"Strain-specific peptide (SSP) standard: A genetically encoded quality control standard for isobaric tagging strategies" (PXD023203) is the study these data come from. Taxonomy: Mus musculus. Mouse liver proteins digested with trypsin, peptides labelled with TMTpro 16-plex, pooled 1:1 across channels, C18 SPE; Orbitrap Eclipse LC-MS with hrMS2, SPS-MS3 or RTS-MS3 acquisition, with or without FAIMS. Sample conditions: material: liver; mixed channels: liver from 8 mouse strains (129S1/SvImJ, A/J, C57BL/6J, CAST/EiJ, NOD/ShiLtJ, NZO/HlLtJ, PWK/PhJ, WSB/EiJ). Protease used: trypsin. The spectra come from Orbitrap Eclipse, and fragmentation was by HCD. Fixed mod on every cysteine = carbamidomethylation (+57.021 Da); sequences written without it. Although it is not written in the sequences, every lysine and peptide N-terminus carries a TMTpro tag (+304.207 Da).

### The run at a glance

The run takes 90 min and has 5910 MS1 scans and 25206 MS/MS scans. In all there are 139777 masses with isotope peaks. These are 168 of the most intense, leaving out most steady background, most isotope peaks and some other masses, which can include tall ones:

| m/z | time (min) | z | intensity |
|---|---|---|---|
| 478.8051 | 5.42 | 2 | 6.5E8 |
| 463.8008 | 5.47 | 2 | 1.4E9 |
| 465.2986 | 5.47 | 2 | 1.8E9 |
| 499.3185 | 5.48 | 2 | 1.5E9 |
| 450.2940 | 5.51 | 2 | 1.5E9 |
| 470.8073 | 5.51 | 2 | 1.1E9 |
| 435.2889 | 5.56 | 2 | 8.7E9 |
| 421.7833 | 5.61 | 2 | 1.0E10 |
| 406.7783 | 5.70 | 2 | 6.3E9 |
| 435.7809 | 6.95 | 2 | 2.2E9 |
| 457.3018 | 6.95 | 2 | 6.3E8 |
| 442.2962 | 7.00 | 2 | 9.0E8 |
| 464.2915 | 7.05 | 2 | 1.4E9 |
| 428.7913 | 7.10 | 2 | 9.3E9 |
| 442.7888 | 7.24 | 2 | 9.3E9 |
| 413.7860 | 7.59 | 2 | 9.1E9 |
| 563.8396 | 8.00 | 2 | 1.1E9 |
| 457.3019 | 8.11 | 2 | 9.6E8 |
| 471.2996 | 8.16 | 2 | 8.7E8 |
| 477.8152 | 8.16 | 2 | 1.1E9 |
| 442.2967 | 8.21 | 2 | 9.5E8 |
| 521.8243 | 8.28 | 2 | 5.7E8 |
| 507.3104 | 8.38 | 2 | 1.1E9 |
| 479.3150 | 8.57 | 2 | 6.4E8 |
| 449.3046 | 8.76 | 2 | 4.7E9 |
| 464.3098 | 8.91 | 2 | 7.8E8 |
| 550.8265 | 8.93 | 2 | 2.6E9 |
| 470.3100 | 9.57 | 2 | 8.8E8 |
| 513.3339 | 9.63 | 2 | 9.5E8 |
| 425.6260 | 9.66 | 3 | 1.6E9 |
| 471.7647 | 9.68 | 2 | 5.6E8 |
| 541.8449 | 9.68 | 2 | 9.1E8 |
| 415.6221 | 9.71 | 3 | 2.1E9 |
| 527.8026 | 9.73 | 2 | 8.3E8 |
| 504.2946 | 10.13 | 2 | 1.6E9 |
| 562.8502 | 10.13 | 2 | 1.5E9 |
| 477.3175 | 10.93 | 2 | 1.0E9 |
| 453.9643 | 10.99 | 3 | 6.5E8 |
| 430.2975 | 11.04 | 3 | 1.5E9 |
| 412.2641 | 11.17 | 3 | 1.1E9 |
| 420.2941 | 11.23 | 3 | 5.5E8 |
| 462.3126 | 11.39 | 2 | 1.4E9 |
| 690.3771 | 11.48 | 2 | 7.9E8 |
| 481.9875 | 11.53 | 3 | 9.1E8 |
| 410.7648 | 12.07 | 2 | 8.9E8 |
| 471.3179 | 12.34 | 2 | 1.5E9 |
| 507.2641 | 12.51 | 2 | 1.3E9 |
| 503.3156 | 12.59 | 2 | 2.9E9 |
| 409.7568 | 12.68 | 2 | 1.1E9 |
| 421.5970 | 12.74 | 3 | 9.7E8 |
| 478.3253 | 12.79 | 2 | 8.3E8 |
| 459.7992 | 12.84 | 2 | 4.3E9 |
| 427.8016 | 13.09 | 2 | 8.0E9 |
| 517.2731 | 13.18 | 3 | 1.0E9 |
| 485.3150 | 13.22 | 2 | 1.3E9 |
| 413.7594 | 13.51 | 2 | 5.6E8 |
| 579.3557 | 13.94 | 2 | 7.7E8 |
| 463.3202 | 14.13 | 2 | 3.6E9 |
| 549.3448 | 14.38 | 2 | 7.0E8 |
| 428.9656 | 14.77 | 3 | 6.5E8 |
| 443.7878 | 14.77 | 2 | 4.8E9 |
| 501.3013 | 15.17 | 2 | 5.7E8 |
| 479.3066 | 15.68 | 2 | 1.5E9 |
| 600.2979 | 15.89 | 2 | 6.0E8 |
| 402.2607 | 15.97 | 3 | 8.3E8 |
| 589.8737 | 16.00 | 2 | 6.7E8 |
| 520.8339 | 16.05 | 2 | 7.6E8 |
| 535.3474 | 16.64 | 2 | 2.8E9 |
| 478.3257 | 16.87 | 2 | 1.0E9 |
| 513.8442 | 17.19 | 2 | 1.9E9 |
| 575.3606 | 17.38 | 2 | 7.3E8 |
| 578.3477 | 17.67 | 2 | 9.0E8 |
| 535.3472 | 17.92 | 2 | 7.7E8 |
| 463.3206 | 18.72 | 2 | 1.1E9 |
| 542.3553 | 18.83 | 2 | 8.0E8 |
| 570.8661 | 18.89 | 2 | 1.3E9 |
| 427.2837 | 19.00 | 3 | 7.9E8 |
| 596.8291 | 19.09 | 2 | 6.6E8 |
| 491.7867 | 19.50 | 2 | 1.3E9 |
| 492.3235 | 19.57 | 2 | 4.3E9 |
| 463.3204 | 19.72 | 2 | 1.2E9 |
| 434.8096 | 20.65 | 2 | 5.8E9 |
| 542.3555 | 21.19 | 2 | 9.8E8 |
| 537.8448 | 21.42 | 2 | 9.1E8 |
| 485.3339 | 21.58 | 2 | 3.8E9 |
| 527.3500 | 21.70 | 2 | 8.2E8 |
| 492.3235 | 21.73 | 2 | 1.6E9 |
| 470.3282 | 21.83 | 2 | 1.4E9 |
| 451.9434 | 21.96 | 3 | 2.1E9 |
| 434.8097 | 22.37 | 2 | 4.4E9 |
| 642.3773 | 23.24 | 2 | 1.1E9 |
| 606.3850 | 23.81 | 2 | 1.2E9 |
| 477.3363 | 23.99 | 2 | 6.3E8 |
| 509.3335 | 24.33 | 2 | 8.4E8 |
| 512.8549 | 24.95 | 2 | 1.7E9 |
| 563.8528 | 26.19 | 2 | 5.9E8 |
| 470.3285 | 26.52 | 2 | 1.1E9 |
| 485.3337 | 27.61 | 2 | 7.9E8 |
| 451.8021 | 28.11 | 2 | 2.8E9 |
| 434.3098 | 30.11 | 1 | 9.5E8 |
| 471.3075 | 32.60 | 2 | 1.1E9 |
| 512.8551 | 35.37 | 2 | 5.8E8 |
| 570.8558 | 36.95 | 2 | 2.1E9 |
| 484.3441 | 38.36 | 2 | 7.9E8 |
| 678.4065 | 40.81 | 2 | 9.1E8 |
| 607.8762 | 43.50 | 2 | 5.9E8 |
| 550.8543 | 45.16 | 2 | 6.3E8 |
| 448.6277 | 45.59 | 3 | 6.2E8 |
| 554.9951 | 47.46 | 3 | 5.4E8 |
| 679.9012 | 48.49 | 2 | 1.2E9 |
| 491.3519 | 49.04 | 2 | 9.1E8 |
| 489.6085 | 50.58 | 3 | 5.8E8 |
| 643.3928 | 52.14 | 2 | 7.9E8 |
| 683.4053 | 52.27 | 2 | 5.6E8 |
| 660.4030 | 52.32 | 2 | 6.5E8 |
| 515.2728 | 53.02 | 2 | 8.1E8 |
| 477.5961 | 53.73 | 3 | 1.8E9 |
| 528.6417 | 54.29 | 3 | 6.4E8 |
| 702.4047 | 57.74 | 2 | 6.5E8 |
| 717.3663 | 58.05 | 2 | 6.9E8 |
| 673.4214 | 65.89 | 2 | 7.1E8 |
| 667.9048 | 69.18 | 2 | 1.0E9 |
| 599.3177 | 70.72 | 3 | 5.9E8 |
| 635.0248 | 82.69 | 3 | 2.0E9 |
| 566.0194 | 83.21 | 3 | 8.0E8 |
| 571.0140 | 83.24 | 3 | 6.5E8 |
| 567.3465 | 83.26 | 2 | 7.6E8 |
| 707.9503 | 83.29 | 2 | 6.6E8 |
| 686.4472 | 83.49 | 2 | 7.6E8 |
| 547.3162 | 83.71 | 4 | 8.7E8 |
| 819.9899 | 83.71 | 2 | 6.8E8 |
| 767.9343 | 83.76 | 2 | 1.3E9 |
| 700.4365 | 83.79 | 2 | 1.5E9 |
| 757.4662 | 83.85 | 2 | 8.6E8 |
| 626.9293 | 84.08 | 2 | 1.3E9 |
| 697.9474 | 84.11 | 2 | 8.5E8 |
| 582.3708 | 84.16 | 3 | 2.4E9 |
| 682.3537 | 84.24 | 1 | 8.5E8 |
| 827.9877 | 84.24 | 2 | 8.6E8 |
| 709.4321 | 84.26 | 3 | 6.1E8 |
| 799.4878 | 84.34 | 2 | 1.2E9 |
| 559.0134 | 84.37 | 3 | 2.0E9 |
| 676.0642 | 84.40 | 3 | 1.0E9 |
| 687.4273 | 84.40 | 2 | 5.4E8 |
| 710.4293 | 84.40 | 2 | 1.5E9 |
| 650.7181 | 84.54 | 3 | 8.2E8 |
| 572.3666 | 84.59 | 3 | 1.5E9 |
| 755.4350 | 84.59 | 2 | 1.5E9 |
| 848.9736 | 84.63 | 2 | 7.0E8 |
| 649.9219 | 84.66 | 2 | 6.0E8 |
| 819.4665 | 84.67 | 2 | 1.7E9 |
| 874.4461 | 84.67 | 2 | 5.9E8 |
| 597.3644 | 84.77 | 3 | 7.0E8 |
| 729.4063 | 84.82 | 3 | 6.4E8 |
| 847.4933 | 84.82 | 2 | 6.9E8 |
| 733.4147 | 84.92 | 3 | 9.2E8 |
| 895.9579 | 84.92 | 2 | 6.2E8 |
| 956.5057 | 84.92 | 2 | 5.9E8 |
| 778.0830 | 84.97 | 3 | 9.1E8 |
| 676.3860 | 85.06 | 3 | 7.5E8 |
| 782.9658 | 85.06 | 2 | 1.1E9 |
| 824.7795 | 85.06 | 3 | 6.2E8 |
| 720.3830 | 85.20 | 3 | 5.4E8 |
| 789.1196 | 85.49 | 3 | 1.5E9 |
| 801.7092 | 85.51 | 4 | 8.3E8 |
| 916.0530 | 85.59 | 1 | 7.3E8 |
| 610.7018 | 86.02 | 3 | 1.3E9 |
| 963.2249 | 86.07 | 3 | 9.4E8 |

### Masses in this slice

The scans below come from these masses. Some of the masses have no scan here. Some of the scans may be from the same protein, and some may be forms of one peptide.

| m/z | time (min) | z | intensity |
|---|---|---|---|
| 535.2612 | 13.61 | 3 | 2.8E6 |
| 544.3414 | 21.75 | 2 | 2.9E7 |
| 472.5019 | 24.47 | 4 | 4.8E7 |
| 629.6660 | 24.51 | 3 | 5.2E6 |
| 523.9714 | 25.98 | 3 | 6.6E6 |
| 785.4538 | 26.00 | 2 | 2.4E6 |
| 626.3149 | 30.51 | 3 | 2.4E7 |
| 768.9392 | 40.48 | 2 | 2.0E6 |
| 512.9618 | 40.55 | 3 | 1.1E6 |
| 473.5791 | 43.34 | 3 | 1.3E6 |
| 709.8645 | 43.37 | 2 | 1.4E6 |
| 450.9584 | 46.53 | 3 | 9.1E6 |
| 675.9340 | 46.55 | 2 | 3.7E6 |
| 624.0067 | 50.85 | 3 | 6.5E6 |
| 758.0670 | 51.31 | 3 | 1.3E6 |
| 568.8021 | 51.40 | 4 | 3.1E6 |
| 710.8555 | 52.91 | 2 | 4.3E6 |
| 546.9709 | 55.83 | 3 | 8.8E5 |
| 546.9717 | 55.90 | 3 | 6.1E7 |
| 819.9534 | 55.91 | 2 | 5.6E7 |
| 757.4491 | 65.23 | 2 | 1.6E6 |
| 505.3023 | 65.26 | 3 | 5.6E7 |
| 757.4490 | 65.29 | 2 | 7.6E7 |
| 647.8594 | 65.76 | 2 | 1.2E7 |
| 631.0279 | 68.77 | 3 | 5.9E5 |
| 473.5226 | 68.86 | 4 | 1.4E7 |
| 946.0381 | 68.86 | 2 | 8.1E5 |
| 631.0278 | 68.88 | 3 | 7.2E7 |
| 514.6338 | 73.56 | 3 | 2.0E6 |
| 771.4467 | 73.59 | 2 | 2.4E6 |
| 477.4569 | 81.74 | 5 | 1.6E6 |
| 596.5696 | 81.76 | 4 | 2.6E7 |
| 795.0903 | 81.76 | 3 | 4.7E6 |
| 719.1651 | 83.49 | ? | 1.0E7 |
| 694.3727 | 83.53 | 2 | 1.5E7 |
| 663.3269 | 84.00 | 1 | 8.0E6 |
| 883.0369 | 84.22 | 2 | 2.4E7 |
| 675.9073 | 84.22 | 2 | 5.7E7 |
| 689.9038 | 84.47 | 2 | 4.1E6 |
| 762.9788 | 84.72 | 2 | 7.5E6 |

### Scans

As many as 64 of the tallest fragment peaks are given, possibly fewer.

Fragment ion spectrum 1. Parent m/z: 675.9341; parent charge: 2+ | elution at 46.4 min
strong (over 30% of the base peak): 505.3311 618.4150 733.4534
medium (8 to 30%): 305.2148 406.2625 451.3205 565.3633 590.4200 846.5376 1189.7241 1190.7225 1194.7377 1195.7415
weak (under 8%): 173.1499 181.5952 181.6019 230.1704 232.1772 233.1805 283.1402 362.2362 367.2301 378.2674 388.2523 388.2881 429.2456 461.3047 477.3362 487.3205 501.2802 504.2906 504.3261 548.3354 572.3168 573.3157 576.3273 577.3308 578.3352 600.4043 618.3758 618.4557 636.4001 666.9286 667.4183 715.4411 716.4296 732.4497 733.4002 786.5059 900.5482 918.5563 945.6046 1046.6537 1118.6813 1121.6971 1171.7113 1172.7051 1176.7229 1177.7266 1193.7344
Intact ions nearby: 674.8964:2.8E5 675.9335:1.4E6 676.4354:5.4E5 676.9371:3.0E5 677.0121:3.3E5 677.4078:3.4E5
Match: TVIPANK - 99%
Source protein: Histidine ammonia-lyase (Hal, P35492)
Interpreted peaks:
m/z 283.1402: internal PAN
m/z 305.2148: tag ion
m/z 367.2301: y4++
m/z 378.2674: a1
m/z 406.2625: b1
m/z 451.3205: y1
m/z 477.3362: a2
m/z 487.3205: b2-H2O
m/z 505.3311: b2
m/z 548.3354: y2-NH3
m/z 565.3633: y2
m/z 590.4200: a3
m/z 600.4043: b3-H2O
m/z 618.4150: b3
m/z 636.4001: y3
m/z 666.9286: precursor-H2O++
m/z 667.4183: precursor-NH3++
m/z 715.4411: y4-H2O
m/z 716.4296: y4-NH3
m/z 733.4534: y4
m/z 786.5059: b5
m/z 846.5376: y5
m/z 900.5482: b6
m/z 945.6046: y6

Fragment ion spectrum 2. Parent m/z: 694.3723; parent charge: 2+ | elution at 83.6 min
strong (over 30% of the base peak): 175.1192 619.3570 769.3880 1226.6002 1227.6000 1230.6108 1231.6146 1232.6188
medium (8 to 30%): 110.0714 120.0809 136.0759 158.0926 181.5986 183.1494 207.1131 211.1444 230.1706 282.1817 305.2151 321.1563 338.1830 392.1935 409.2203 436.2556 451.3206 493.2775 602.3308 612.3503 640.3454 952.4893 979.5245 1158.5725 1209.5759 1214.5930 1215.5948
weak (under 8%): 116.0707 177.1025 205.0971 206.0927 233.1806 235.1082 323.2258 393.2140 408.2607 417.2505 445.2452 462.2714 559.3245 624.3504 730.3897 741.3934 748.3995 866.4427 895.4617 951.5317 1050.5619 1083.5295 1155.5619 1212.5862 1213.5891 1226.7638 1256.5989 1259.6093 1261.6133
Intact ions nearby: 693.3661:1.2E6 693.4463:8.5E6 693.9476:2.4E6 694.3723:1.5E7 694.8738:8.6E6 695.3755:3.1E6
Match: MGFEPLAYR - 99%
Source protein: 4-hydroxyphenylpyruvate dioxygenase (Hpd, P49429)
Interpreted peaks:
m/z 120.0809: imm(F)
m/z 136.0759: imm(Y)
m/z 158.0926: y1-NH3
m/z 175.1192: y1
m/z 177.1025: internal GF-CO
m/z 183.1494: internal PL-CO
m/z 205.0971: internal GF
m/z 207.1131: internal AY-CO
m/z 211.1444: internal PL
m/z 235.1082: internal AY
m/z 282.1817: internal PLA
m/z 305.2151: tag ion
m/z 321.1563: y2-NH3
m/z 338.1830: y2
m/z 392.1935: y3-NH3
m/z 408.2607: a1
m/z 409.2203: y3
m/z 436.2556: b1
m/z 445.2452: internal PLAY
m/z 493.2775: b2
m/z 602.3308: y5-NH3
m/z 612.3503: a3
m/z 619.3570: y5
m/z 640.3454: b3
m/z 730.3897: y6-H2O
m/z 741.3934: a4
m/z 748.3995: y6
m/z 769.3880: b4
m/z 866.4427: b5
m/z 895.4617: y7
m/z 951.5317: a6
m/z 952.4893: y8
m/z 979.5245: b6
m/z 1050.5619: b7

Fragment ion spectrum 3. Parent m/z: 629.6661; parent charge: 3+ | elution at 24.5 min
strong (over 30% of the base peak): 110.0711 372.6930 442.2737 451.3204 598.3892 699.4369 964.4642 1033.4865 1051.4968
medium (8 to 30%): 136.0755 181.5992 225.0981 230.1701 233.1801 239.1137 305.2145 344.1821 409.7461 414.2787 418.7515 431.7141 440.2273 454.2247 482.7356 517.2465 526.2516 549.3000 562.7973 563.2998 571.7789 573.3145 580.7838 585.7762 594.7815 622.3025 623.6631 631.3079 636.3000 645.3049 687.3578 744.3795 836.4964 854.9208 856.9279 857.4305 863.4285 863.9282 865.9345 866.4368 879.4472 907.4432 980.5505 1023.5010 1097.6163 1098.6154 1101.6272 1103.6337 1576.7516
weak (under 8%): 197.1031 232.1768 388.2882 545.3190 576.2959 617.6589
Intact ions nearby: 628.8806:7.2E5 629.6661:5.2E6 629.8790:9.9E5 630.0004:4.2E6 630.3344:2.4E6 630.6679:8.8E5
Match: HMNGYGSHTFK - 99%
Source protein: Catalase (Cat, P24270)
Interpreted peaks:
m/z 110.0711: imm(H)
m/z 136.0755: imm(Y)
m/z 197.1031: internal SH-CO
m/z 225.0981: internal SH
m/z 239.1137: internal HT
m/z 305.2145: tag ion
m/z 344.1821: b3++
m/z 372.6930: b4++
m/z 409.7461: y4-H2O++
m/z 414.2787: a1
m/z 418.7515: y4++
m/z 442.2737: b1
m/z 451.3204: y1
m/z 454.2247: b5++
m/z 482.7356: b6++
m/z 517.2465: b7-H2O++
m/z 526.2516: b7++
m/z 545.3190: a2
m/z 563.2998: y7-H2O++
m/z 573.3145: b2
m/z 585.7762: b8-H2O++
m/z 594.7815: b8++
m/z 598.3892: y2
m/z 623.6631: precursor-H2O+++
m/z 636.3000: b9-H2O++
m/z 645.3049: b9++
m/z 687.3578: b3
m/z 699.4369: y3
m/z 744.3795: b4
m/z 836.4964: y4
m/z 879.4472: a5
m/z 907.4432: b5
m/z 964.4642: b6
m/z 980.5505: y6
m/z 1023.5010: a7
m/z 1033.4865: b7-H2O
m/z 1051.4968: b7

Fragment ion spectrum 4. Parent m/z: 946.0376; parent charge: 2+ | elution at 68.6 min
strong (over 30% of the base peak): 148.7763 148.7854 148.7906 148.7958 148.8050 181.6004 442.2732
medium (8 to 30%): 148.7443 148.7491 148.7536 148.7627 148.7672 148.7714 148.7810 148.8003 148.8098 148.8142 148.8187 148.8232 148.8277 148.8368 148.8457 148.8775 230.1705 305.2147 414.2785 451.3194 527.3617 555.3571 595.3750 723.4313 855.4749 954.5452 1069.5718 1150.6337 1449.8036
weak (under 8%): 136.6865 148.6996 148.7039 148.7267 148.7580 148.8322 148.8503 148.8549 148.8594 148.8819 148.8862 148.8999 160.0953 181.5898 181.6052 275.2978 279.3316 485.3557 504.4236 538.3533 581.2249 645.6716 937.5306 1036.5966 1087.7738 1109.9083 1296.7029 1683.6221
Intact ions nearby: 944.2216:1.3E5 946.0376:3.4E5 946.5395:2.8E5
Match: HLWNVDVQGSK - 99%
Source protein: Argininosuccinate lyase (Asl, Q91YI0)
Interpreted peaks:
m/z 305.2147: tag ion
m/z 414.2785: a1
m/z 442.2732: b1
m/z 451.3194: y1
m/z 527.3617: a2
m/z 538.3533: y2
m/z 555.3571: b2
m/z 595.3750: y3
m/z 723.4313: y4
m/z 855.4749: b4
m/z 937.5306: y6
m/z 954.5452: b5
m/z 1036.5966: y7
m/z 1069.5718: b6
m/z 1150.6337: y8
m/z 1296.7029: b8
m/z 1449.8036: y10

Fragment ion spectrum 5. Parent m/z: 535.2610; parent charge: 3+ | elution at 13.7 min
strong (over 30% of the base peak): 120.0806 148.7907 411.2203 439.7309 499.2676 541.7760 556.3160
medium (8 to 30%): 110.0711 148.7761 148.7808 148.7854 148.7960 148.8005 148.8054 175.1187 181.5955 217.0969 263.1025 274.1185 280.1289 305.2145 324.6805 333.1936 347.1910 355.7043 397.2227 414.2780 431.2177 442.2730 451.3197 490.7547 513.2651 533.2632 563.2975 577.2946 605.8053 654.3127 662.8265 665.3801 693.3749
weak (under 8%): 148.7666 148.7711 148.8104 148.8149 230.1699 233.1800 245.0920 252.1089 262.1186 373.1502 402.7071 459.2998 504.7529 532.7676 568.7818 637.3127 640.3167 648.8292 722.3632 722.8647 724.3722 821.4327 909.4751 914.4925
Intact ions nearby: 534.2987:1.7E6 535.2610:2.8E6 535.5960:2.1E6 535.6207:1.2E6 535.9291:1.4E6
Match: HNHQGFGAGNFN - 99%
Source protein: 4-hydroxyphenylpyruvate dioxygenase (Hpd, P49429)
Interpreted peaks:
m/z 110.0711: imm(H)
m/z 120.0806: imm(F)
m/z 252.1089: internal NH
m/z 262.1186: y2-H2O
m/z 263.1025: y2-NH3
m/z 280.1289: y2
m/z 305.2145: tag ion
m/z 347.1910: b3++
m/z 402.7071: b4-NH3++
m/z 411.2203: b4++
m/z 414.2780: a1
m/z 431.2177: b5-NH3++
m/z 439.7309: b5++
m/z 442.2730: b1
m/z 504.7529: b6-NH3++
m/z 513.2651: b6++
m/z 532.7676: b7-H2O++
m/z 533.2632: b7-NH3++
m/z 541.7760: b7++
m/z 556.3160: b2
m/z 568.7818: b8-NH3++
m/z 577.2946: b8++
m/z 605.8053: b9++
m/z 654.3127: b10-NH3++
m/z 662.8265: b10++
m/z 665.3801: a3
m/z 693.3749: b3
m/z 821.4327: b4

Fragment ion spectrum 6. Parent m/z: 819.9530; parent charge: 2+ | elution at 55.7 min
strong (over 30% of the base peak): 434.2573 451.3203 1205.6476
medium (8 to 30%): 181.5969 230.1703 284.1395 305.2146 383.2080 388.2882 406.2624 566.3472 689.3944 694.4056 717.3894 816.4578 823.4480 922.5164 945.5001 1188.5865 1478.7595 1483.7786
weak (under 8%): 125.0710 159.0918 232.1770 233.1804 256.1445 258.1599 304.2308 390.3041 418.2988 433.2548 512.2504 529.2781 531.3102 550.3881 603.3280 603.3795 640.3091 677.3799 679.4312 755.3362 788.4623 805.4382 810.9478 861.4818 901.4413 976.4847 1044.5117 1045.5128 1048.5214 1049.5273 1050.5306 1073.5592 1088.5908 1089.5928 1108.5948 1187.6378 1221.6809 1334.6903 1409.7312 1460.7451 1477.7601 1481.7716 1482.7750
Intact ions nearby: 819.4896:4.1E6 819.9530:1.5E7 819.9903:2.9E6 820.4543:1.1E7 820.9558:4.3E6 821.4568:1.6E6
Match: EPWVEQDK - 99%
Source protein: 4-hydroxyphenylpyruvate dioxygenase (Hpd, P49429)
Interpreted peaks:
m/z 159.0918: imm(W)
m/z 256.1445: internal PW-CO
m/z 284.1395: internal PW
m/z 305.2146: tag ion
m/z 383.2080: internal PWV
m/z 406.2624: a1
m/z 434.2573: b1
m/z 451.3203: y1
m/z 512.2504: internal PWVE
m/z 531.3102: b2
m/z 566.3472: y2
m/z 603.3280: y7++
m/z 640.3091: internal PWVEQ
m/z 677.3799: y3-NH3
m/z 689.3944: a3
m/z 694.4056: y3
m/z 717.3894: b3
m/z 755.3362: internal PWVEQD
m/z 788.4623: a4
m/z 805.4382: y4-H2O
m/z 810.9478: precursor-H2O++
m/z 816.4578: b4
m/z 823.4480: y4
m/z 922.5164: y5
m/z 945.5001: b5
m/z 1073.5592: b6
m/z 1108.5948: y6
m/z 1187.6378: y7-H2O
m/z 1188.5865: b7
m/z 1205.6476: y7

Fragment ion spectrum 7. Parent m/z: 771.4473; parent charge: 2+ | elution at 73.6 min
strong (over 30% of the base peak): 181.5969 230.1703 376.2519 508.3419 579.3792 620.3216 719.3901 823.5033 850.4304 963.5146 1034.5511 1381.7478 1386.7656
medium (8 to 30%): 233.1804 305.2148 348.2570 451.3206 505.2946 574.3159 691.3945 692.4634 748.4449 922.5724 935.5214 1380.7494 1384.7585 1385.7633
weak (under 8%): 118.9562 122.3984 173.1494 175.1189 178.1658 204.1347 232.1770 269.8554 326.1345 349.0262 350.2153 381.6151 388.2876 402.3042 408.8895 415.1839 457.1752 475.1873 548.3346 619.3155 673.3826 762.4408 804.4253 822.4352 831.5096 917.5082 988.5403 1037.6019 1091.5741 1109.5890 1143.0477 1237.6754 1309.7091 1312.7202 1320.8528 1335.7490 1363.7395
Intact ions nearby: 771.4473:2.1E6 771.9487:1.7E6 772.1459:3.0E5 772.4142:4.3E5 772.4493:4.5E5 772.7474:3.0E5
Match: AT(fo)DVMIAGK - 90%
Source protein: Adenosylhomocysteinase (Ahcy, P50247)
Interpreted peaks:
m/z 305.2148: tag ion
m/z 348.2570: a1
m/z 376.2519: b1
m/z 451.3206: y1
m/z 475.1873: internal T(fo)DVM
m/z 505.2946: b2
m/z 508.3419: y2
m/z 579.3792: y3
m/z 620.3216: b3
m/z 691.3945: a4
m/z 692.4634: y4
m/z 719.3901: b4
m/z 762.4408: precursor-H2O++
m/z 822.4352: a5
m/z 823.5033: y5
m/z 850.4304: b5
m/z 922.5724: y6
m/z 935.5214: a6
m/z 963.5146: b6
m/z 1034.5511: b7
m/z 1037.6019: y7
m/z 1091.5741: b8

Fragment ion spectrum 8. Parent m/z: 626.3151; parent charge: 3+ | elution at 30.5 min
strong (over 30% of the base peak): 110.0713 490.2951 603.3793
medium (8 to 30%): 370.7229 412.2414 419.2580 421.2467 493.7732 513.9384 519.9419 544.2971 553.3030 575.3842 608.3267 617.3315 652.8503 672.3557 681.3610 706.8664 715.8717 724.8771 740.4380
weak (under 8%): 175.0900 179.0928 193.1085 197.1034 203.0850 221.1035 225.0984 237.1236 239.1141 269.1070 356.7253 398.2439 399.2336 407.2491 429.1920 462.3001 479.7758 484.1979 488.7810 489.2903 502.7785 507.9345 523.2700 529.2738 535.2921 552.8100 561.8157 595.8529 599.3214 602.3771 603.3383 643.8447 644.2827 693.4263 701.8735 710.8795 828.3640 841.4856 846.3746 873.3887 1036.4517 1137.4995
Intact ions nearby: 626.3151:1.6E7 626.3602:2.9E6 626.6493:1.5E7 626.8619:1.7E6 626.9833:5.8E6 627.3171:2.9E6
Match: NAIHTYTQAGSHMAA - 99%
Source protein: Catalase (Cat, P24270)
Interpreted peaks:
m/z 110.0713: imm(H)
m/z 175.0900: internal MA-CO
m/z 197.1034: internal SH-CO
m/z 203.0850: internal MA
m/z 221.1035: internal HT-H2O
m/z 225.0984: internal SH
m/z 239.1141: internal HT
m/z 269.1070: internal HM
m/z 370.7229: b4++
m/z 412.2414: b5-H2O++
m/z 419.2580: b1
m/z 421.2467: b5++
m/z 429.1920: y4
m/z 462.3001: a2
m/z 490.2951: b2
m/z 493.7732: b6-H2O++
m/z 502.7785: b6++
m/z 544.2971: b7-H2O++
m/z 553.3030: b7++
m/z 575.3842: a3
m/z 603.3793: b3
m/z 608.3267: b8-H2O++
m/z 617.3315: b8++
m/z 643.8447: b9-H2O++
m/z 644.2827: y7
m/z 652.8503: b9++
m/z 672.3557: b10-H2O++
m/z 681.3610: b10++
m/z 715.8717: b11-H2O++
m/z 724.8771: b11++
m/z 740.4380: b4
m/z 841.4856: b5
m/z 873.3887: y9
m/z 1036.4517: y10
m/z 1137.4995: y11

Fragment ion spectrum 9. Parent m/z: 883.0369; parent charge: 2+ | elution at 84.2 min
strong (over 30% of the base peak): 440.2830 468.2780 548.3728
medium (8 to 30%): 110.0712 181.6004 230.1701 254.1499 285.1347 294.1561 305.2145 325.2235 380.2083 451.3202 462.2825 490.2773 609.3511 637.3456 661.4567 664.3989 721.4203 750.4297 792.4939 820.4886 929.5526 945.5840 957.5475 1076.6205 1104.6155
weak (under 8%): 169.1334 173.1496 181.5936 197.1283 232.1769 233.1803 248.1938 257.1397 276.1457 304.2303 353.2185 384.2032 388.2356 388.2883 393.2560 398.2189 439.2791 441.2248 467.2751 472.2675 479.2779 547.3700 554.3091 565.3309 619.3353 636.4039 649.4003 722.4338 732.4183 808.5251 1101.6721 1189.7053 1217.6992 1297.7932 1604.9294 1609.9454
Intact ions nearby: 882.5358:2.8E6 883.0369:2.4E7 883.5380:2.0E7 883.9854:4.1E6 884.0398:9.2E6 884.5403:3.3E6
Match: YPVGVHFLPK - 99%
Source protein: Adenosylhomocysteinase (Ahcy, P50247)
Interpreted peaks:
m/z 110.0712: imm(H)
m/z 169.1334: internal PV-CO
m/z 197.1283: internal PV
m/z 254.1499: internal PVG
m/z 257.1397: internal HF-CO
m/z 285.1347: internal HF
m/z 294.1561: internal GVH
m/z 305.2145: tag ion
m/z 353.2185: internal PVGV
m/z 384.2032: internal VHF
m/z 398.2189: internal HFL
m/z 440.2830: a1
m/z 441.2248: internal GVHF
m/z 451.3202: y1
m/z 468.2780: b1
m/z 479.2779: b6++
m/z 490.2773: internal PVGVH
m/z 548.3728: y2
m/z 565.3309: b2
m/z 609.3511: b8++
m/z 636.4039: a3
m/z 637.3456: internal PVGVHF
m/z 649.4003: y9++
m/z 661.4567: y3
m/z 664.3989: b3
m/z 721.4203: b4
m/z 722.4338: b4 13C
m/z 792.4939: a5
m/z 808.5251: y4
m/z 820.4886: b5
m/z 929.5526: a6
m/z 945.5840: y5
m/z 957.5475: b6
m/z 1076.6205: a7
m/z 1101.6721: y7
m/z 1104.6155: b7
m/z 1189.7053: a8
m/z 1217.6992: b8
m/z 1297.7932: y9

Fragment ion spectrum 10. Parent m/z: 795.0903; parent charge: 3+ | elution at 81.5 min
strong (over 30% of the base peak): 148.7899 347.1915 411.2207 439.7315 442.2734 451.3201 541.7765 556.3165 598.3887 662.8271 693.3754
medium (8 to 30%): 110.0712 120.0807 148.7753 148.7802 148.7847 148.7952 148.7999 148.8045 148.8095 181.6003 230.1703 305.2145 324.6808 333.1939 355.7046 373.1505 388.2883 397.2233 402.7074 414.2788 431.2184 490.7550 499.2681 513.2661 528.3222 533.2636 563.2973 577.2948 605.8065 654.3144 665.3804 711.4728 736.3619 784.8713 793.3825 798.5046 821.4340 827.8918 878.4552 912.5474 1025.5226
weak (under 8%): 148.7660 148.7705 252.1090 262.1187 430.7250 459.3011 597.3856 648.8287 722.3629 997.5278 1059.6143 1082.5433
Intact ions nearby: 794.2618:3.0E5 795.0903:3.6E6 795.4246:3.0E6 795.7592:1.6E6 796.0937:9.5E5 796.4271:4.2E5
Relative to scan 5, this peptide measures about 779.49 Da heavier. Shared peaks include scan 5's b4, b4++, b5++, b6++, b7++, b8++, b9++ and b10++. Moved by the same mass: that scan's y2 to 1059.6143 (y6 here).
Match: HNHQGFGAGNFNSLFK - 99%
Source protein: 4-hydroxyphenylpyruvate dioxygenase (Hpd, P49429)
Interpreted peaks:
m/z 110.0712: imm(H)
m/z 120.0807: imm(F)
m/z 252.1090: internal NH
m/z 262.1187: internal NF
m/z 305.2145: tag ion
m/z 347.1915: b3++
m/z 402.7074: b4-NH3++
m/z 411.2207: b4++
m/z 414.2788: a1
m/z 430.7250: b5-H2O++
m/z 431.2184: b5-NH3++
m/z 439.7315: b5++
m/z 442.2734: b1
m/z 451.3201: y1
m/z 513.2661: b6++
m/z 528.3222: a2
m/z 533.2636: b7-NH3++
m/z 541.7765: b7++
m/z 556.3165: b2
m/z 577.2948: b8++
m/z 598.3887: y2
m/z 605.8065: b9++
m/z 654.3144: b10-NH3++
m/z 662.8271: b10++
m/z 665.3804: a3
m/z 693.3754: b3
m/z 711.4728: y3
m/z 736.3619: b11++
m/z 784.8713: b12-NH3++
m/z 793.3825: b12++
m/z 798.5046: y4
m/z 821.4340: b4
m/z 827.8918: b13-H2O++
m/z 878.4552: b5
m/z 912.5474: y5
m/z 997.5278: a6
m/z 1025.5226: b6
m/z 1059.6143: y6
m/z 1082.5433: b7

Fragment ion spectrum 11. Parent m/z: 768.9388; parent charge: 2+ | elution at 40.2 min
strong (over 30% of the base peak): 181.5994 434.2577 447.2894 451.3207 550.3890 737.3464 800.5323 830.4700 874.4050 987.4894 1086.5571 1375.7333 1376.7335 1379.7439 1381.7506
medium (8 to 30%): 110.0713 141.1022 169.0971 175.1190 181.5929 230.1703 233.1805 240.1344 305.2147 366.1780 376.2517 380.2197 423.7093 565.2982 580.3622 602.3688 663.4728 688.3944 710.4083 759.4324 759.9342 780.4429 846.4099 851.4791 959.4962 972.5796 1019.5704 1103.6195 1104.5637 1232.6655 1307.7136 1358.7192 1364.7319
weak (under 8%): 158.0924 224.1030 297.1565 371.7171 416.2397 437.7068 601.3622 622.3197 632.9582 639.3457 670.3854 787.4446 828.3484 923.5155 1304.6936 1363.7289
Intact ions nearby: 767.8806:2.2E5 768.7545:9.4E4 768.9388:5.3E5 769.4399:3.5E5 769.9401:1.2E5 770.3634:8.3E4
Match: EMGDHLVK - 99%
Source protein: 4-hydroxyphenylpyruvate dioxygenase (Hpd, P49429)
Interpreted peaks:
m/z 110.0713: imm(H)
m/z 305.2147: tag ion
m/z 366.1780: internal DHL
m/z 434.2577: b1
m/z 437.7068: b5++
m/z 451.3207: y1
m/z 550.3890: y2
m/z 565.2982: b2
m/z 622.3197: b3
m/z 663.4728: y3
m/z 737.3464: b4
m/z 759.9342: precursor-H2O++
m/z 800.5323: y4
m/z 846.4099: a5
m/z 874.4050: b5
m/z 959.4962: a6
m/z 972.5796: y6
m/z 987.4894: b6
m/z 1086.5571: b7
m/z 1103.6195: y7

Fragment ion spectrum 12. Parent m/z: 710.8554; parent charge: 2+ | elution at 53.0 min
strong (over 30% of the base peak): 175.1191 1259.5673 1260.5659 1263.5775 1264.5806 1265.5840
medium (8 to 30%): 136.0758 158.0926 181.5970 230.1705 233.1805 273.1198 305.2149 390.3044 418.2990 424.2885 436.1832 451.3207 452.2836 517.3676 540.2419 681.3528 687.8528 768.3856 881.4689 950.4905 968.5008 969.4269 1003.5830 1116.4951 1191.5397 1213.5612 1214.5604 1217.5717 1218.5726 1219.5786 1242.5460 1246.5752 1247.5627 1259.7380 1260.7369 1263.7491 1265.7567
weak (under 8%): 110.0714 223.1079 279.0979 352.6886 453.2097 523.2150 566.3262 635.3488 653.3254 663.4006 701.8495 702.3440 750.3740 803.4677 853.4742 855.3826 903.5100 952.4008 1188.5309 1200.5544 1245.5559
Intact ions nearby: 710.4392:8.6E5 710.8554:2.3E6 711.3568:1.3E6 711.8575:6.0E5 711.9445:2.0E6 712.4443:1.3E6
Match: FNS(fo)SISYDR - 90%
Source protein: Argininosuccinate lyase (Asl, Q91YI0)
Interpreted peaks:
m/z 136.0758: imm(Y)
m/z 158.0926: y1-NH3
m/z 175.1191: y1
m/z 273.1198: y2-NH3
m/z 305.2149: tag ion
m/z 424.2885: a1
m/z 436.1832: y3-NH3
m/z 452.2836: b1
m/z 453.2097: y3
m/z 523.2150: y4-NH3
m/z 540.2419: y4
m/z 566.3262: b2
m/z 653.3254: y5
m/z 681.3528: b3
m/z 701.8495: precursor-H2O++
m/z 702.3440: precursor-NH3++
m/z 750.3740: b4-H2O
m/z 768.3856: b4
m/z 853.4742: a5
m/z 855.3826: y7
m/z 881.4689: b5
m/z 950.4905: b6-H2O
m/z 952.4008: y8-NH3
m/z 968.5008: b6
m/z 969.4269: y8

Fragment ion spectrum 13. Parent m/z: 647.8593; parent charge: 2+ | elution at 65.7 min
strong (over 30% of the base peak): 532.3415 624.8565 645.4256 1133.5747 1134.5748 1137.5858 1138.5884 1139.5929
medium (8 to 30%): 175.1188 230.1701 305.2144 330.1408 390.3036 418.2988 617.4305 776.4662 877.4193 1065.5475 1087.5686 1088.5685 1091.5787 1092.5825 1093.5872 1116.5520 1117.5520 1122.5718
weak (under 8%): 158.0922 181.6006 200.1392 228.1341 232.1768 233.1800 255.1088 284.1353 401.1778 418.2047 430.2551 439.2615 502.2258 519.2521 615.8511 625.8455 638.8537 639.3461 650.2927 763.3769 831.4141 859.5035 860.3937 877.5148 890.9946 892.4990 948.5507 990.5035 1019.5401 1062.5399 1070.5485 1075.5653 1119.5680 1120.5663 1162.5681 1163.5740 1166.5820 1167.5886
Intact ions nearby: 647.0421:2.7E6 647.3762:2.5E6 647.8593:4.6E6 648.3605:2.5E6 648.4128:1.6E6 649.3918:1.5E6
Match: LNIMTAGS(fo)R - 90%
Source protein: Catalase (Cat, P24270)
Interpreted peaks:
m/z 158.0922: y1-NH3
m/z 175.1188: y1
m/z 305.2144: tag ion
m/z 330.1408: y3-NH3
m/z 390.3036: a1
m/z 401.1778: y4-NH3
m/z 418.2047: y4
m/z 418.2988: b1
m/z 502.2258: y5-NH3
m/z 519.2521: y5
m/z 532.3415: b2
m/z 617.4305: a3
m/z 638.8537: precursor-H2O++
m/z 639.3461: precursor-NH3++
m/z 645.4256: b3
m/z 650.2927: y6
m/z 763.3769: y7
m/z 776.4662: b4
m/z 859.5035: b5-H2O
m/z 860.3937: y8-NH3
m/z 877.4193: y8
m/z 877.5148: b5
m/z 948.5507: b6

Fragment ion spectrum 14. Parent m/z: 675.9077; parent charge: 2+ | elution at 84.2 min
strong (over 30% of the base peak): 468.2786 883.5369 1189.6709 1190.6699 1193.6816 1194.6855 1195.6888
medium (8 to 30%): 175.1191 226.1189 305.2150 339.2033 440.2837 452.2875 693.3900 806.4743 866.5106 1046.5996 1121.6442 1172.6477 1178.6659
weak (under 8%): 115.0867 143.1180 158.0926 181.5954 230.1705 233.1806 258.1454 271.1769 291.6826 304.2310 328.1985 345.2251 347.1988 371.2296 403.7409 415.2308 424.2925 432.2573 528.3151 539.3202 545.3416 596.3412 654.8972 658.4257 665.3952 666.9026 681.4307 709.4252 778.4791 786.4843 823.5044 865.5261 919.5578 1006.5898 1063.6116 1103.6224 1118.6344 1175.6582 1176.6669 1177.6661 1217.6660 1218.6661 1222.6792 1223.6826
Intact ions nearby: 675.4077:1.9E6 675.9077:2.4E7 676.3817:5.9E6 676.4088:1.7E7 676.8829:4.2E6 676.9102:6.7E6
Match: YPQLLSGIR - 99%
Source protein: Adenosylhomocysteinase (Ahcy, P50247)
Interpreted peaks:
m/z 158.0926: y1-NH3
m/z 175.1191: y1
m/z 258.1454: internal LSG
m/z 271.1769: y2-NH3
m/z 305.2150: tag ion
m/z 328.1985: y3-NH3
m/z 339.2033: internal PQL
m/z 345.2251: y3
m/z 371.2296: internal LLSG
m/z 415.2308: y4-NH3
m/z 432.2573: y4
m/z 440.2837: a1
m/z 452.2875: internal PQLL
m/z 468.2786: b1
m/z 528.3151: y5-NH3
m/z 539.3202: internal PQLLS
m/z 545.3416: y5
m/z 596.3412: internal PQLLSG
m/z 658.4257: y6
m/z 665.3952: a3
m/z 666.9026: precursor-H2O++
m/z 693.3900: b3
m/z 778.4791: a4
m/z 786.4843: y7
m/z 806.4743: b4
m/z 865.5261: y8-H2O
m/z 866.5106: y8-NH3
m/z 883.5369: y8
m/z 919.5578: b5
m/z 1006.5898: b6
m/z 1063.6116: b7

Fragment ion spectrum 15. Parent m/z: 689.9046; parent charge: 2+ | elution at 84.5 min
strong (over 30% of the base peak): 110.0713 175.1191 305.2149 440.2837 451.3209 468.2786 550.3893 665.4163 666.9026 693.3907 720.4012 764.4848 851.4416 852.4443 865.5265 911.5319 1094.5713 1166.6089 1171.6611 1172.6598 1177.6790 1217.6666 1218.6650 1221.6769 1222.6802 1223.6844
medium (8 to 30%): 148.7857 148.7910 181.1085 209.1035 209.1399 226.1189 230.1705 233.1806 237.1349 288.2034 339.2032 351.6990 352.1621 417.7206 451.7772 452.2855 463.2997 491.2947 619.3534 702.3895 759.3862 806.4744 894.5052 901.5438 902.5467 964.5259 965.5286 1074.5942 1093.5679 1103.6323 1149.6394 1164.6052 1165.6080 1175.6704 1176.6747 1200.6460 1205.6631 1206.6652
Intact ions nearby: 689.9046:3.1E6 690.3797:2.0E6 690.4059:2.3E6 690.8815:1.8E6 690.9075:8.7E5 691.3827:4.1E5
Relative to scan 14, this peptide measures about 27.99 Da heavier. The peaks in common include scan 14's b1, b3, b4 and y1. Shifted by that mass: scan 14's y8 to 911.5319.
Match: YPQLLS(fo)GIR - 85%
Source protein: Adenosylhomocysteinase (Ahcy, P50247)
Interpreted peaks:
m/z 175.1191: y1
m/z 288.2034: y2
m/z 305.2149: tag ion
m/z 339.2032: internal PQL
m/z 440.2837: a1
m/z 452.2855: internal PQLL
m/z 468.2786: b1
m/z 693.3907: b3
m/z 806.4744: b4
m/z 894.5052: y8-NH3
m/z 901.5438: b5-H2O
m/z 902.5467: b5-H2O 13C
m/z 911.5319: y8

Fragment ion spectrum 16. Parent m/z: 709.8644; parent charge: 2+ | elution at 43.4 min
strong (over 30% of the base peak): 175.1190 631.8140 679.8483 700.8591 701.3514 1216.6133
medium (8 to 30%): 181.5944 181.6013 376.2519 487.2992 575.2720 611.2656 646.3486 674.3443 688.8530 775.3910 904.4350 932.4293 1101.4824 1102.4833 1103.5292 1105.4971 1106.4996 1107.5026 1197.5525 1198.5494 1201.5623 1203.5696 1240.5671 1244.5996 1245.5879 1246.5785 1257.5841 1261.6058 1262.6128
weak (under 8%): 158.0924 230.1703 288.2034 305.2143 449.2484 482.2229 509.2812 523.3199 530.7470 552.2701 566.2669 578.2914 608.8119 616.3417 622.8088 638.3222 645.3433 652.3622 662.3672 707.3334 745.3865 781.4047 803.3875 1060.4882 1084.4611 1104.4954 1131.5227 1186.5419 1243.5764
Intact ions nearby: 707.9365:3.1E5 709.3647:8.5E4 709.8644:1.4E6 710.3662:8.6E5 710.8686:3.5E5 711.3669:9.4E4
Match: AFEEEQALR, carrying a sodium ion in place of a proton (+21.982 Da) at an undetermined site - 90%
Source protein: 4-hydroxyphenylpyruvate dioxygenase (Hpd, P49429)
Interpreted peaks:
m/z 158.0924: y1-NH3
m/z 175.1190: y1
m/z 288.2034: y2
m/z 305.2143: tag ion
m/z 376.2519: b1
m/z 487.2992: y4
m/z 523.3199: b2
m/z 616.3417: y5
m/z 646.3486: a3
m/z 674.3443: b3
m/z 700.8591: precursor-H2O++
m/z 701.3514: precursor-NH3++
m/z 745.3865: y6
m/z 775.3910: a4
m/z 803.3875: b4
m/z 904.4350: a5
m/z 932.4293: b5
m/z 1060.4882: b6
m/z 1103.5292: a7
m/z 1131.5227: b7
m/z 1216.6133: a8
m/z 1244.5996: b8
m/z 1245.5879: b8 13C
m/z 1246.5785: b8 13C2

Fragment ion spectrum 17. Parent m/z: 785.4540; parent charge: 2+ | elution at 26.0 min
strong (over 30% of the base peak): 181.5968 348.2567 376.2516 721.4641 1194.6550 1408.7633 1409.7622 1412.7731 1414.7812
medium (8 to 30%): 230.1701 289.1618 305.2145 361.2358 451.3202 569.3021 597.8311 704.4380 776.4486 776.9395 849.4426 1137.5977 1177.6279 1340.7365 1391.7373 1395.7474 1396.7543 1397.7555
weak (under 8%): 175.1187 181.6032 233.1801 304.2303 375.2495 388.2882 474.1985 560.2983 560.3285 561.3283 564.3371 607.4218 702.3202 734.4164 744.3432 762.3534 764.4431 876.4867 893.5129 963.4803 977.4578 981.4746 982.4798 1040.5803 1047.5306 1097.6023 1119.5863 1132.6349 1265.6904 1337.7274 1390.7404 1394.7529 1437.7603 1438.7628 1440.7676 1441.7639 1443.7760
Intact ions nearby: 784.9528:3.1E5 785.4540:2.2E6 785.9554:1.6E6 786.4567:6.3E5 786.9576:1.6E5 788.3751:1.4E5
Match: APGFGDNRK - 99%
Source protein: 60 kDa heat shock protein, mitochondrial (Hspd1, P63038)
Interpreted peaks:
m/z 305.2145: tag ion
m/z 348.2567: a1
m/z 376.2516: b1
m/z 451.3202: y1
m/z 474.1985: internal PGFGD
m/z 560.2983: b8++
m/z 597.8311: y8++
m/z 607.4218: y2
m/z 704.4380: y3-NH3
m/z 721.4641: y3
m/z 734.4164: b5
m/z 776.4486: precursor-H2O++
m/z 776.9395: precursor-NH3++
m/z 849.4426: b6
m/z 876.4867: y5-NH3
m/z 893.5129: y5
m/z 963.4803: b7
m/z 1040.5803: y6
m/z 1097.6023: y7
m/z 1119.5863: b8
m/z 1177.6279: y8-NH3
m/z 1194.6550: y8

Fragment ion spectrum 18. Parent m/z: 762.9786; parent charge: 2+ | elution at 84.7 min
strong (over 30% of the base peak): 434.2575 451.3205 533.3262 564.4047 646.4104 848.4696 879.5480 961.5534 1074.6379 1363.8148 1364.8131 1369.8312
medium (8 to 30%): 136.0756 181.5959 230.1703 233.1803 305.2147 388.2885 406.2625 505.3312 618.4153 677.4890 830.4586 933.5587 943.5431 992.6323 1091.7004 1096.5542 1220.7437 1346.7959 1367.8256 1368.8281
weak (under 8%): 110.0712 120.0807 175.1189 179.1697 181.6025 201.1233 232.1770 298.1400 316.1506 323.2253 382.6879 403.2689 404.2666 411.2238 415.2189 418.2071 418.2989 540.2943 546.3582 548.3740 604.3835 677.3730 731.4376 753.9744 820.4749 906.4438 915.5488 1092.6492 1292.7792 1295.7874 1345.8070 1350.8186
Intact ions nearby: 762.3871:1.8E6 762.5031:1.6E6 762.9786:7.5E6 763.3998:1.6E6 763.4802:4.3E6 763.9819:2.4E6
Match: EVIDSIIK - 98%
Source protein: Histidine ammonia-lyase (Hal, P35492)
Interpreted peaks:
m/z 201.1233: internal SI
m/z 298.1400: internal IDS-H2O
m/z 305.2147: tag ion
m/z 316.1506: internal IDS
m/z 406.2625: a1
m/z 415.2189: internal VIDS
m/z 434.2575: b1
m/z 451.3205: y1
m/z 505.3312: a2
m/z 533.3262: b2
m/z 546.3582: y7++
m/z 564.4047: y2
m/z 618.4153: a3
m/z 646.4104: b3
m/z 677.4890: y3
m/z 753.9744: precursor-H2O++
m/z 820.4749: a5
m/z 830.4586: b5-H2O
m/z 848.4696: b5
m/z 879.5480: y5
m/z 933.5587: a6
m/z 943.5431: b6-H2O
m/z 961.5534: b6
m/z 992.6323: y6
m/z 1074.6379: b7
m/z 1091.7004: y7

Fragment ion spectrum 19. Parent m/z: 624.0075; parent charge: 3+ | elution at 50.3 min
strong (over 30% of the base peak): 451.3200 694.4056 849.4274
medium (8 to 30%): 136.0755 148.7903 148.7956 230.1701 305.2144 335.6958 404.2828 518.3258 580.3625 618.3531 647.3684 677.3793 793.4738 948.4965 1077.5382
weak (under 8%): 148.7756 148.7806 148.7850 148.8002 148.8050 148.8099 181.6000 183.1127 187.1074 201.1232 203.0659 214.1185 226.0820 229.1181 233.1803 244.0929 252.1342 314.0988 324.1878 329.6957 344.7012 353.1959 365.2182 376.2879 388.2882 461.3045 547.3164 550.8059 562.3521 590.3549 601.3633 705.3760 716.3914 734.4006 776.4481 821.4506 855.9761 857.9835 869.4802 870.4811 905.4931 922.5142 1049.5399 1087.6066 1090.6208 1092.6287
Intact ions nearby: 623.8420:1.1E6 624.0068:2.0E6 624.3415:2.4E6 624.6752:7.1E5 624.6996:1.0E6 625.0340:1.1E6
Match: VGGT(fo)SDVEVNEK - 75% or VGGTS(fo)DVEVNEK - 15%
The doubt is over which residue is modified.
Source protein: 60 kDa heat shock protein, mitochondrial (Hspd1, P63038)
Interpreted peaks (first sequence):
m/z 201.1232: internal VE-CO
m/z 203.0659: internal SD
m/z 214.1185: internal VN
m/z 226.0820: internal NE-H2O
m/z 229.1181: internal VE
m/z 244.0929: internal NE
m/z 305.2144: tag ion
m/z 376.2879: a1
m/z 404.2828: b1
m/z 451.3200: y1
m/z 461.3045: b2
m/z 518.3258: b3
m/z 562.3521: y2-H2O
m/z 580.3625: y2
m/z 647.3684: b4
m/z 677.3793: y3-NH3
m/z 694.4056: y3
m/z 716.3914: b5-H2O
m/z 734.4006: b5
m/z 776.4481: y4-NH3
m/z 793.4738: y4
m/z 849.4274: b6
m/z 905.4931: y5-NH3
m/z 922.5142: y5
m/z 948.4965: b7
m/z 1049.5399: a8
m/z 1077.5382: b8

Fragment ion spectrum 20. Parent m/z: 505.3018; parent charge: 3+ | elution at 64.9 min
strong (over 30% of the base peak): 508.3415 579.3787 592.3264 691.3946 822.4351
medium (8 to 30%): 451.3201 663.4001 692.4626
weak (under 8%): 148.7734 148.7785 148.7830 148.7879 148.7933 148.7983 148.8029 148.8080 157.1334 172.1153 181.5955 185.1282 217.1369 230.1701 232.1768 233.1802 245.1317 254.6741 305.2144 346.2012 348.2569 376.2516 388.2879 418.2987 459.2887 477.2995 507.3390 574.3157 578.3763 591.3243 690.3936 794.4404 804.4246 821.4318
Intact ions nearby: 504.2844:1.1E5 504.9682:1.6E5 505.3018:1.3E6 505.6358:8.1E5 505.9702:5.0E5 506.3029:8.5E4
Against scan 7, the neutral mass is about 28.00 Da lighter. Recurring here: that scan's b1, y1, y2, y3 and y4. Moved by the same mass: scan 7's b2 to 477.2995, b3 to 592.3264, b4 to 691.3946, b5 to 822.4351.
Match: ATDVMIAGK - 99%
Source protein: Adenosylhomocysteinase (Ahcy, P50247)
Interpreted peaks:
m/z 157.1334: internal IA-CO
m/z 185.1282: internal IA
m/z 217.1369: internal MI-CO
m/z 245.1317: internal MI
m/z 254.6741: y2++
m/z 305.2144: tag ion
m/z 348.2569: a1
m/z 376.2516: b1
m/z 451.3201: y1
m/z 459.2887: b2-H2O
m/z 477.2995: b2
m/z 508.3415: y2
m/z 574.3157: b3-H2O
m/z 579.3787: y3
m/z 592.3264: b3
m/z 663.4001: a4
m/z 691.3946: b4
m/z 692.4626: y4
m/z 794.4404: a5
m/z 804.4246: b5-H2O
m/z 822.4351: b5

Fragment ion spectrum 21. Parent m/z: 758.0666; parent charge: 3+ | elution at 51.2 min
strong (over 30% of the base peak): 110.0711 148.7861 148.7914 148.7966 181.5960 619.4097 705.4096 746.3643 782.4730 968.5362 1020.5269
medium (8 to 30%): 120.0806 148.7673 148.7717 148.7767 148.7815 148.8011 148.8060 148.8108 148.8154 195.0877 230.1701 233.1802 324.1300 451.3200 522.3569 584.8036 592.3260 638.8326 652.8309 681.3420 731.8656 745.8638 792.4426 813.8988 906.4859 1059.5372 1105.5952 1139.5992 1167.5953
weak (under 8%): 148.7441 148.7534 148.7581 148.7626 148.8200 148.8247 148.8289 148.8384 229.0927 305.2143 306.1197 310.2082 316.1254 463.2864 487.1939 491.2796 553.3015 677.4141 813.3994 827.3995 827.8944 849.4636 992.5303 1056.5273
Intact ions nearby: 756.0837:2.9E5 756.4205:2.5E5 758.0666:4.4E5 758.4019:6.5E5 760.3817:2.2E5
Match: GETISGGNFHGEYPAK - 99%
Source protein: Histidine ammonia-lyase (Hal, P35492)
Interpreted peaks:
m/z 110.0711: imm(H)
m/z 120.0806: imm(F)
m/z 195.0877: internal HG
m/z 229.0927: internal GGN
m/z 305.2143: tag ion
m/z 306.1197: internal HGE-H2O
m/z 310.2082: y3++
m/z 316.1254: internal SGGN
m/z 324.1300: internal HGE
m/z 451.3200: y1
m/z 463.2864: a2
m/z 487.1939: internal HGEY
m/z 491.2796: b2
m/z 522.3569: y2
m/z 553.3015: y7++
m/z 592.3260: b3
m/z 619.4097: y3
m/z 652.8309: b10++
m/z 677.4141: a4
m/z 681.3420: b11++
m/z 705.4096: b4
m/z 745.8638: b12++
m/z 746.3643: b12++ 13C
m/z 782.4730: y4
m/z 792.4426: b5
m/z 827.3995: b13++
m/z 827.8944: b13++ 13C
m/z 849.4636: b6
m/z 906.4859: b7
m/z 968.5362: y6
m/z 992.5303: a8
m/z 1020.5269: b8
m/z 1105.5952: y7
m/z 1139.5992: a9
m/z 1167.5953: b9

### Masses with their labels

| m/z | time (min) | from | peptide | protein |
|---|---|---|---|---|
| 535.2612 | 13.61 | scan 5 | HNHQGFGAGNFN | Hpd |
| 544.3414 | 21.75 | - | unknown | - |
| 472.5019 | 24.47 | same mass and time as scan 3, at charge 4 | HMNGYGSHTFK | Cat |
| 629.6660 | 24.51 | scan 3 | HMNGYGSHTFK | Cat |
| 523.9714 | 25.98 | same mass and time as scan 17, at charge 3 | APGFGDNRK | Hspd1 |
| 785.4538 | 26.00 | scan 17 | APGFGDNRK | Hspd1 |
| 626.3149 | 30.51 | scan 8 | NAIHTYTQAGSHMAA | Cat |
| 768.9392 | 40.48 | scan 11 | EMGDHLVK | Hpd |
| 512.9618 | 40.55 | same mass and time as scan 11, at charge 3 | EMGDHLVK | Hpd |
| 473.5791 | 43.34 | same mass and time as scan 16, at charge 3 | AFEEEQALR plus a sodium ion in place of a proton (+21.982 Da), site not determined | Hpd |
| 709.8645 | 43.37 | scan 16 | AFEEEQALR with a sodium ion in place of a proton (+21.982 Da); the site is not settled | Hpd |
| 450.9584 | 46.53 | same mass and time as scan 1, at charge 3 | TVIPANK | Hal |
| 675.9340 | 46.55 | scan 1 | TVIPANK | Hal |
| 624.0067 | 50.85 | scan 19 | VGGT(fo)SDVEVNEK (site uncertain) | Hspd1 |
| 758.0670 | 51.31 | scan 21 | GETISGGNFHGEYPAK | Hal |
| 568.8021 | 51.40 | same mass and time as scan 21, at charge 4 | GETISGGNFHGEYPAK | Hal |
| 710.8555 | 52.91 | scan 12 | FNS(fo)SISYDR | Asl |
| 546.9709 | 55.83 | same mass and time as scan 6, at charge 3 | EPWVEQDK | Hpd |
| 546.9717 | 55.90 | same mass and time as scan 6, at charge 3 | EPWVEQDK | Hpd |
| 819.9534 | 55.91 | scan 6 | EPWVEQDK | Hpd |
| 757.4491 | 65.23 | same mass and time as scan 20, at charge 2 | ATDVMIAGK | Ahcy |
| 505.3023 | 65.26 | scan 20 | ATDVMIAGK | Ahcy |
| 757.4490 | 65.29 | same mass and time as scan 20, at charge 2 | ATDVMIAGK | Ahcy |
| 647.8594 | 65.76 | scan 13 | LNIMTAGS(fo)R | Cat |
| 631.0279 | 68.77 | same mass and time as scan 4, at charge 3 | HLWNVDVQGSK | Asl |
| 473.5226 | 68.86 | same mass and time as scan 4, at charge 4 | HLWNVDVQGSK | Asl |
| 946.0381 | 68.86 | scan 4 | HLWNVDVQGSK | Asl |
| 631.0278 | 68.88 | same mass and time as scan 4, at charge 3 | HLWNVDVQGSK | Asl |
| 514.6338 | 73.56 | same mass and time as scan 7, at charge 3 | AT(fo)DVMIAGK | Ahcy |
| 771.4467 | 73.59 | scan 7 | AT(fo)DVMIAGK | Ahcy |
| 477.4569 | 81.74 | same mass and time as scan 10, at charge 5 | HNHQGFGAGNFNSLFK | Hpd |
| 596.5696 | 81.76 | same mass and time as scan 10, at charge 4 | HNHQGFGAGNFNSLFK | Hpd |
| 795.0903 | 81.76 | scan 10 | HNHQGFGAGNFNSLFK | Hpd |
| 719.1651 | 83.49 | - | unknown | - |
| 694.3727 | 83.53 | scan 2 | MGFEPLAYR | Hpd |
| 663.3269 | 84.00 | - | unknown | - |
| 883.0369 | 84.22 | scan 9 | YPVGVHFLPK | Ahcy |
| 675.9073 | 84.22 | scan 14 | YPQLLSGIR | Ahcy |
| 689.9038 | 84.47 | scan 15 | YPQLLS(fo)GIR | Ahcy |
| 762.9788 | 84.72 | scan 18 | EVIDSIIK | Hal |

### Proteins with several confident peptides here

- Scans 1, 18 and 21: 3 peptides of Histidine ammonia-lyase (Hal, P35492). These scans cover residues 151-158, 176-182 and 436-451 of its 657 residues.
- Scans 2, 5, 6, 10, 11 and 16: 6 peptides of 4-hydroxyphenylpyruvate dioxygenase (Hpd, P49429). These scans cover residues 40-48, 81-88, 120-127 and 354-378 of its 393 residues.
- Scans 3, 8 and 13: 3 peptides of Catalase (Cat, P24270). These scans cover residues 39-47, 211-221 and 507-521 of its 527 residues.
- Scans 4 and 12: 2 peptides of Argininosuccinate lyase (Asl, Q91YI0). These scans cover residues 24-43 of its 464 residues.
- Scans 7, 9, 14, 15 and 20: 3 peptides of Adenosylhomocysteinase (Ahcy, P50247). These scans cover residues 143-151, 206-214 and 379-388 of its 432 residues.
- Scans 17 and 19: 2 peptides of 60 kDa heat shock protein, mitochondrial (Hspd1, P63038). These scans cover residues 302-310 and 406-417 of its 573 residues.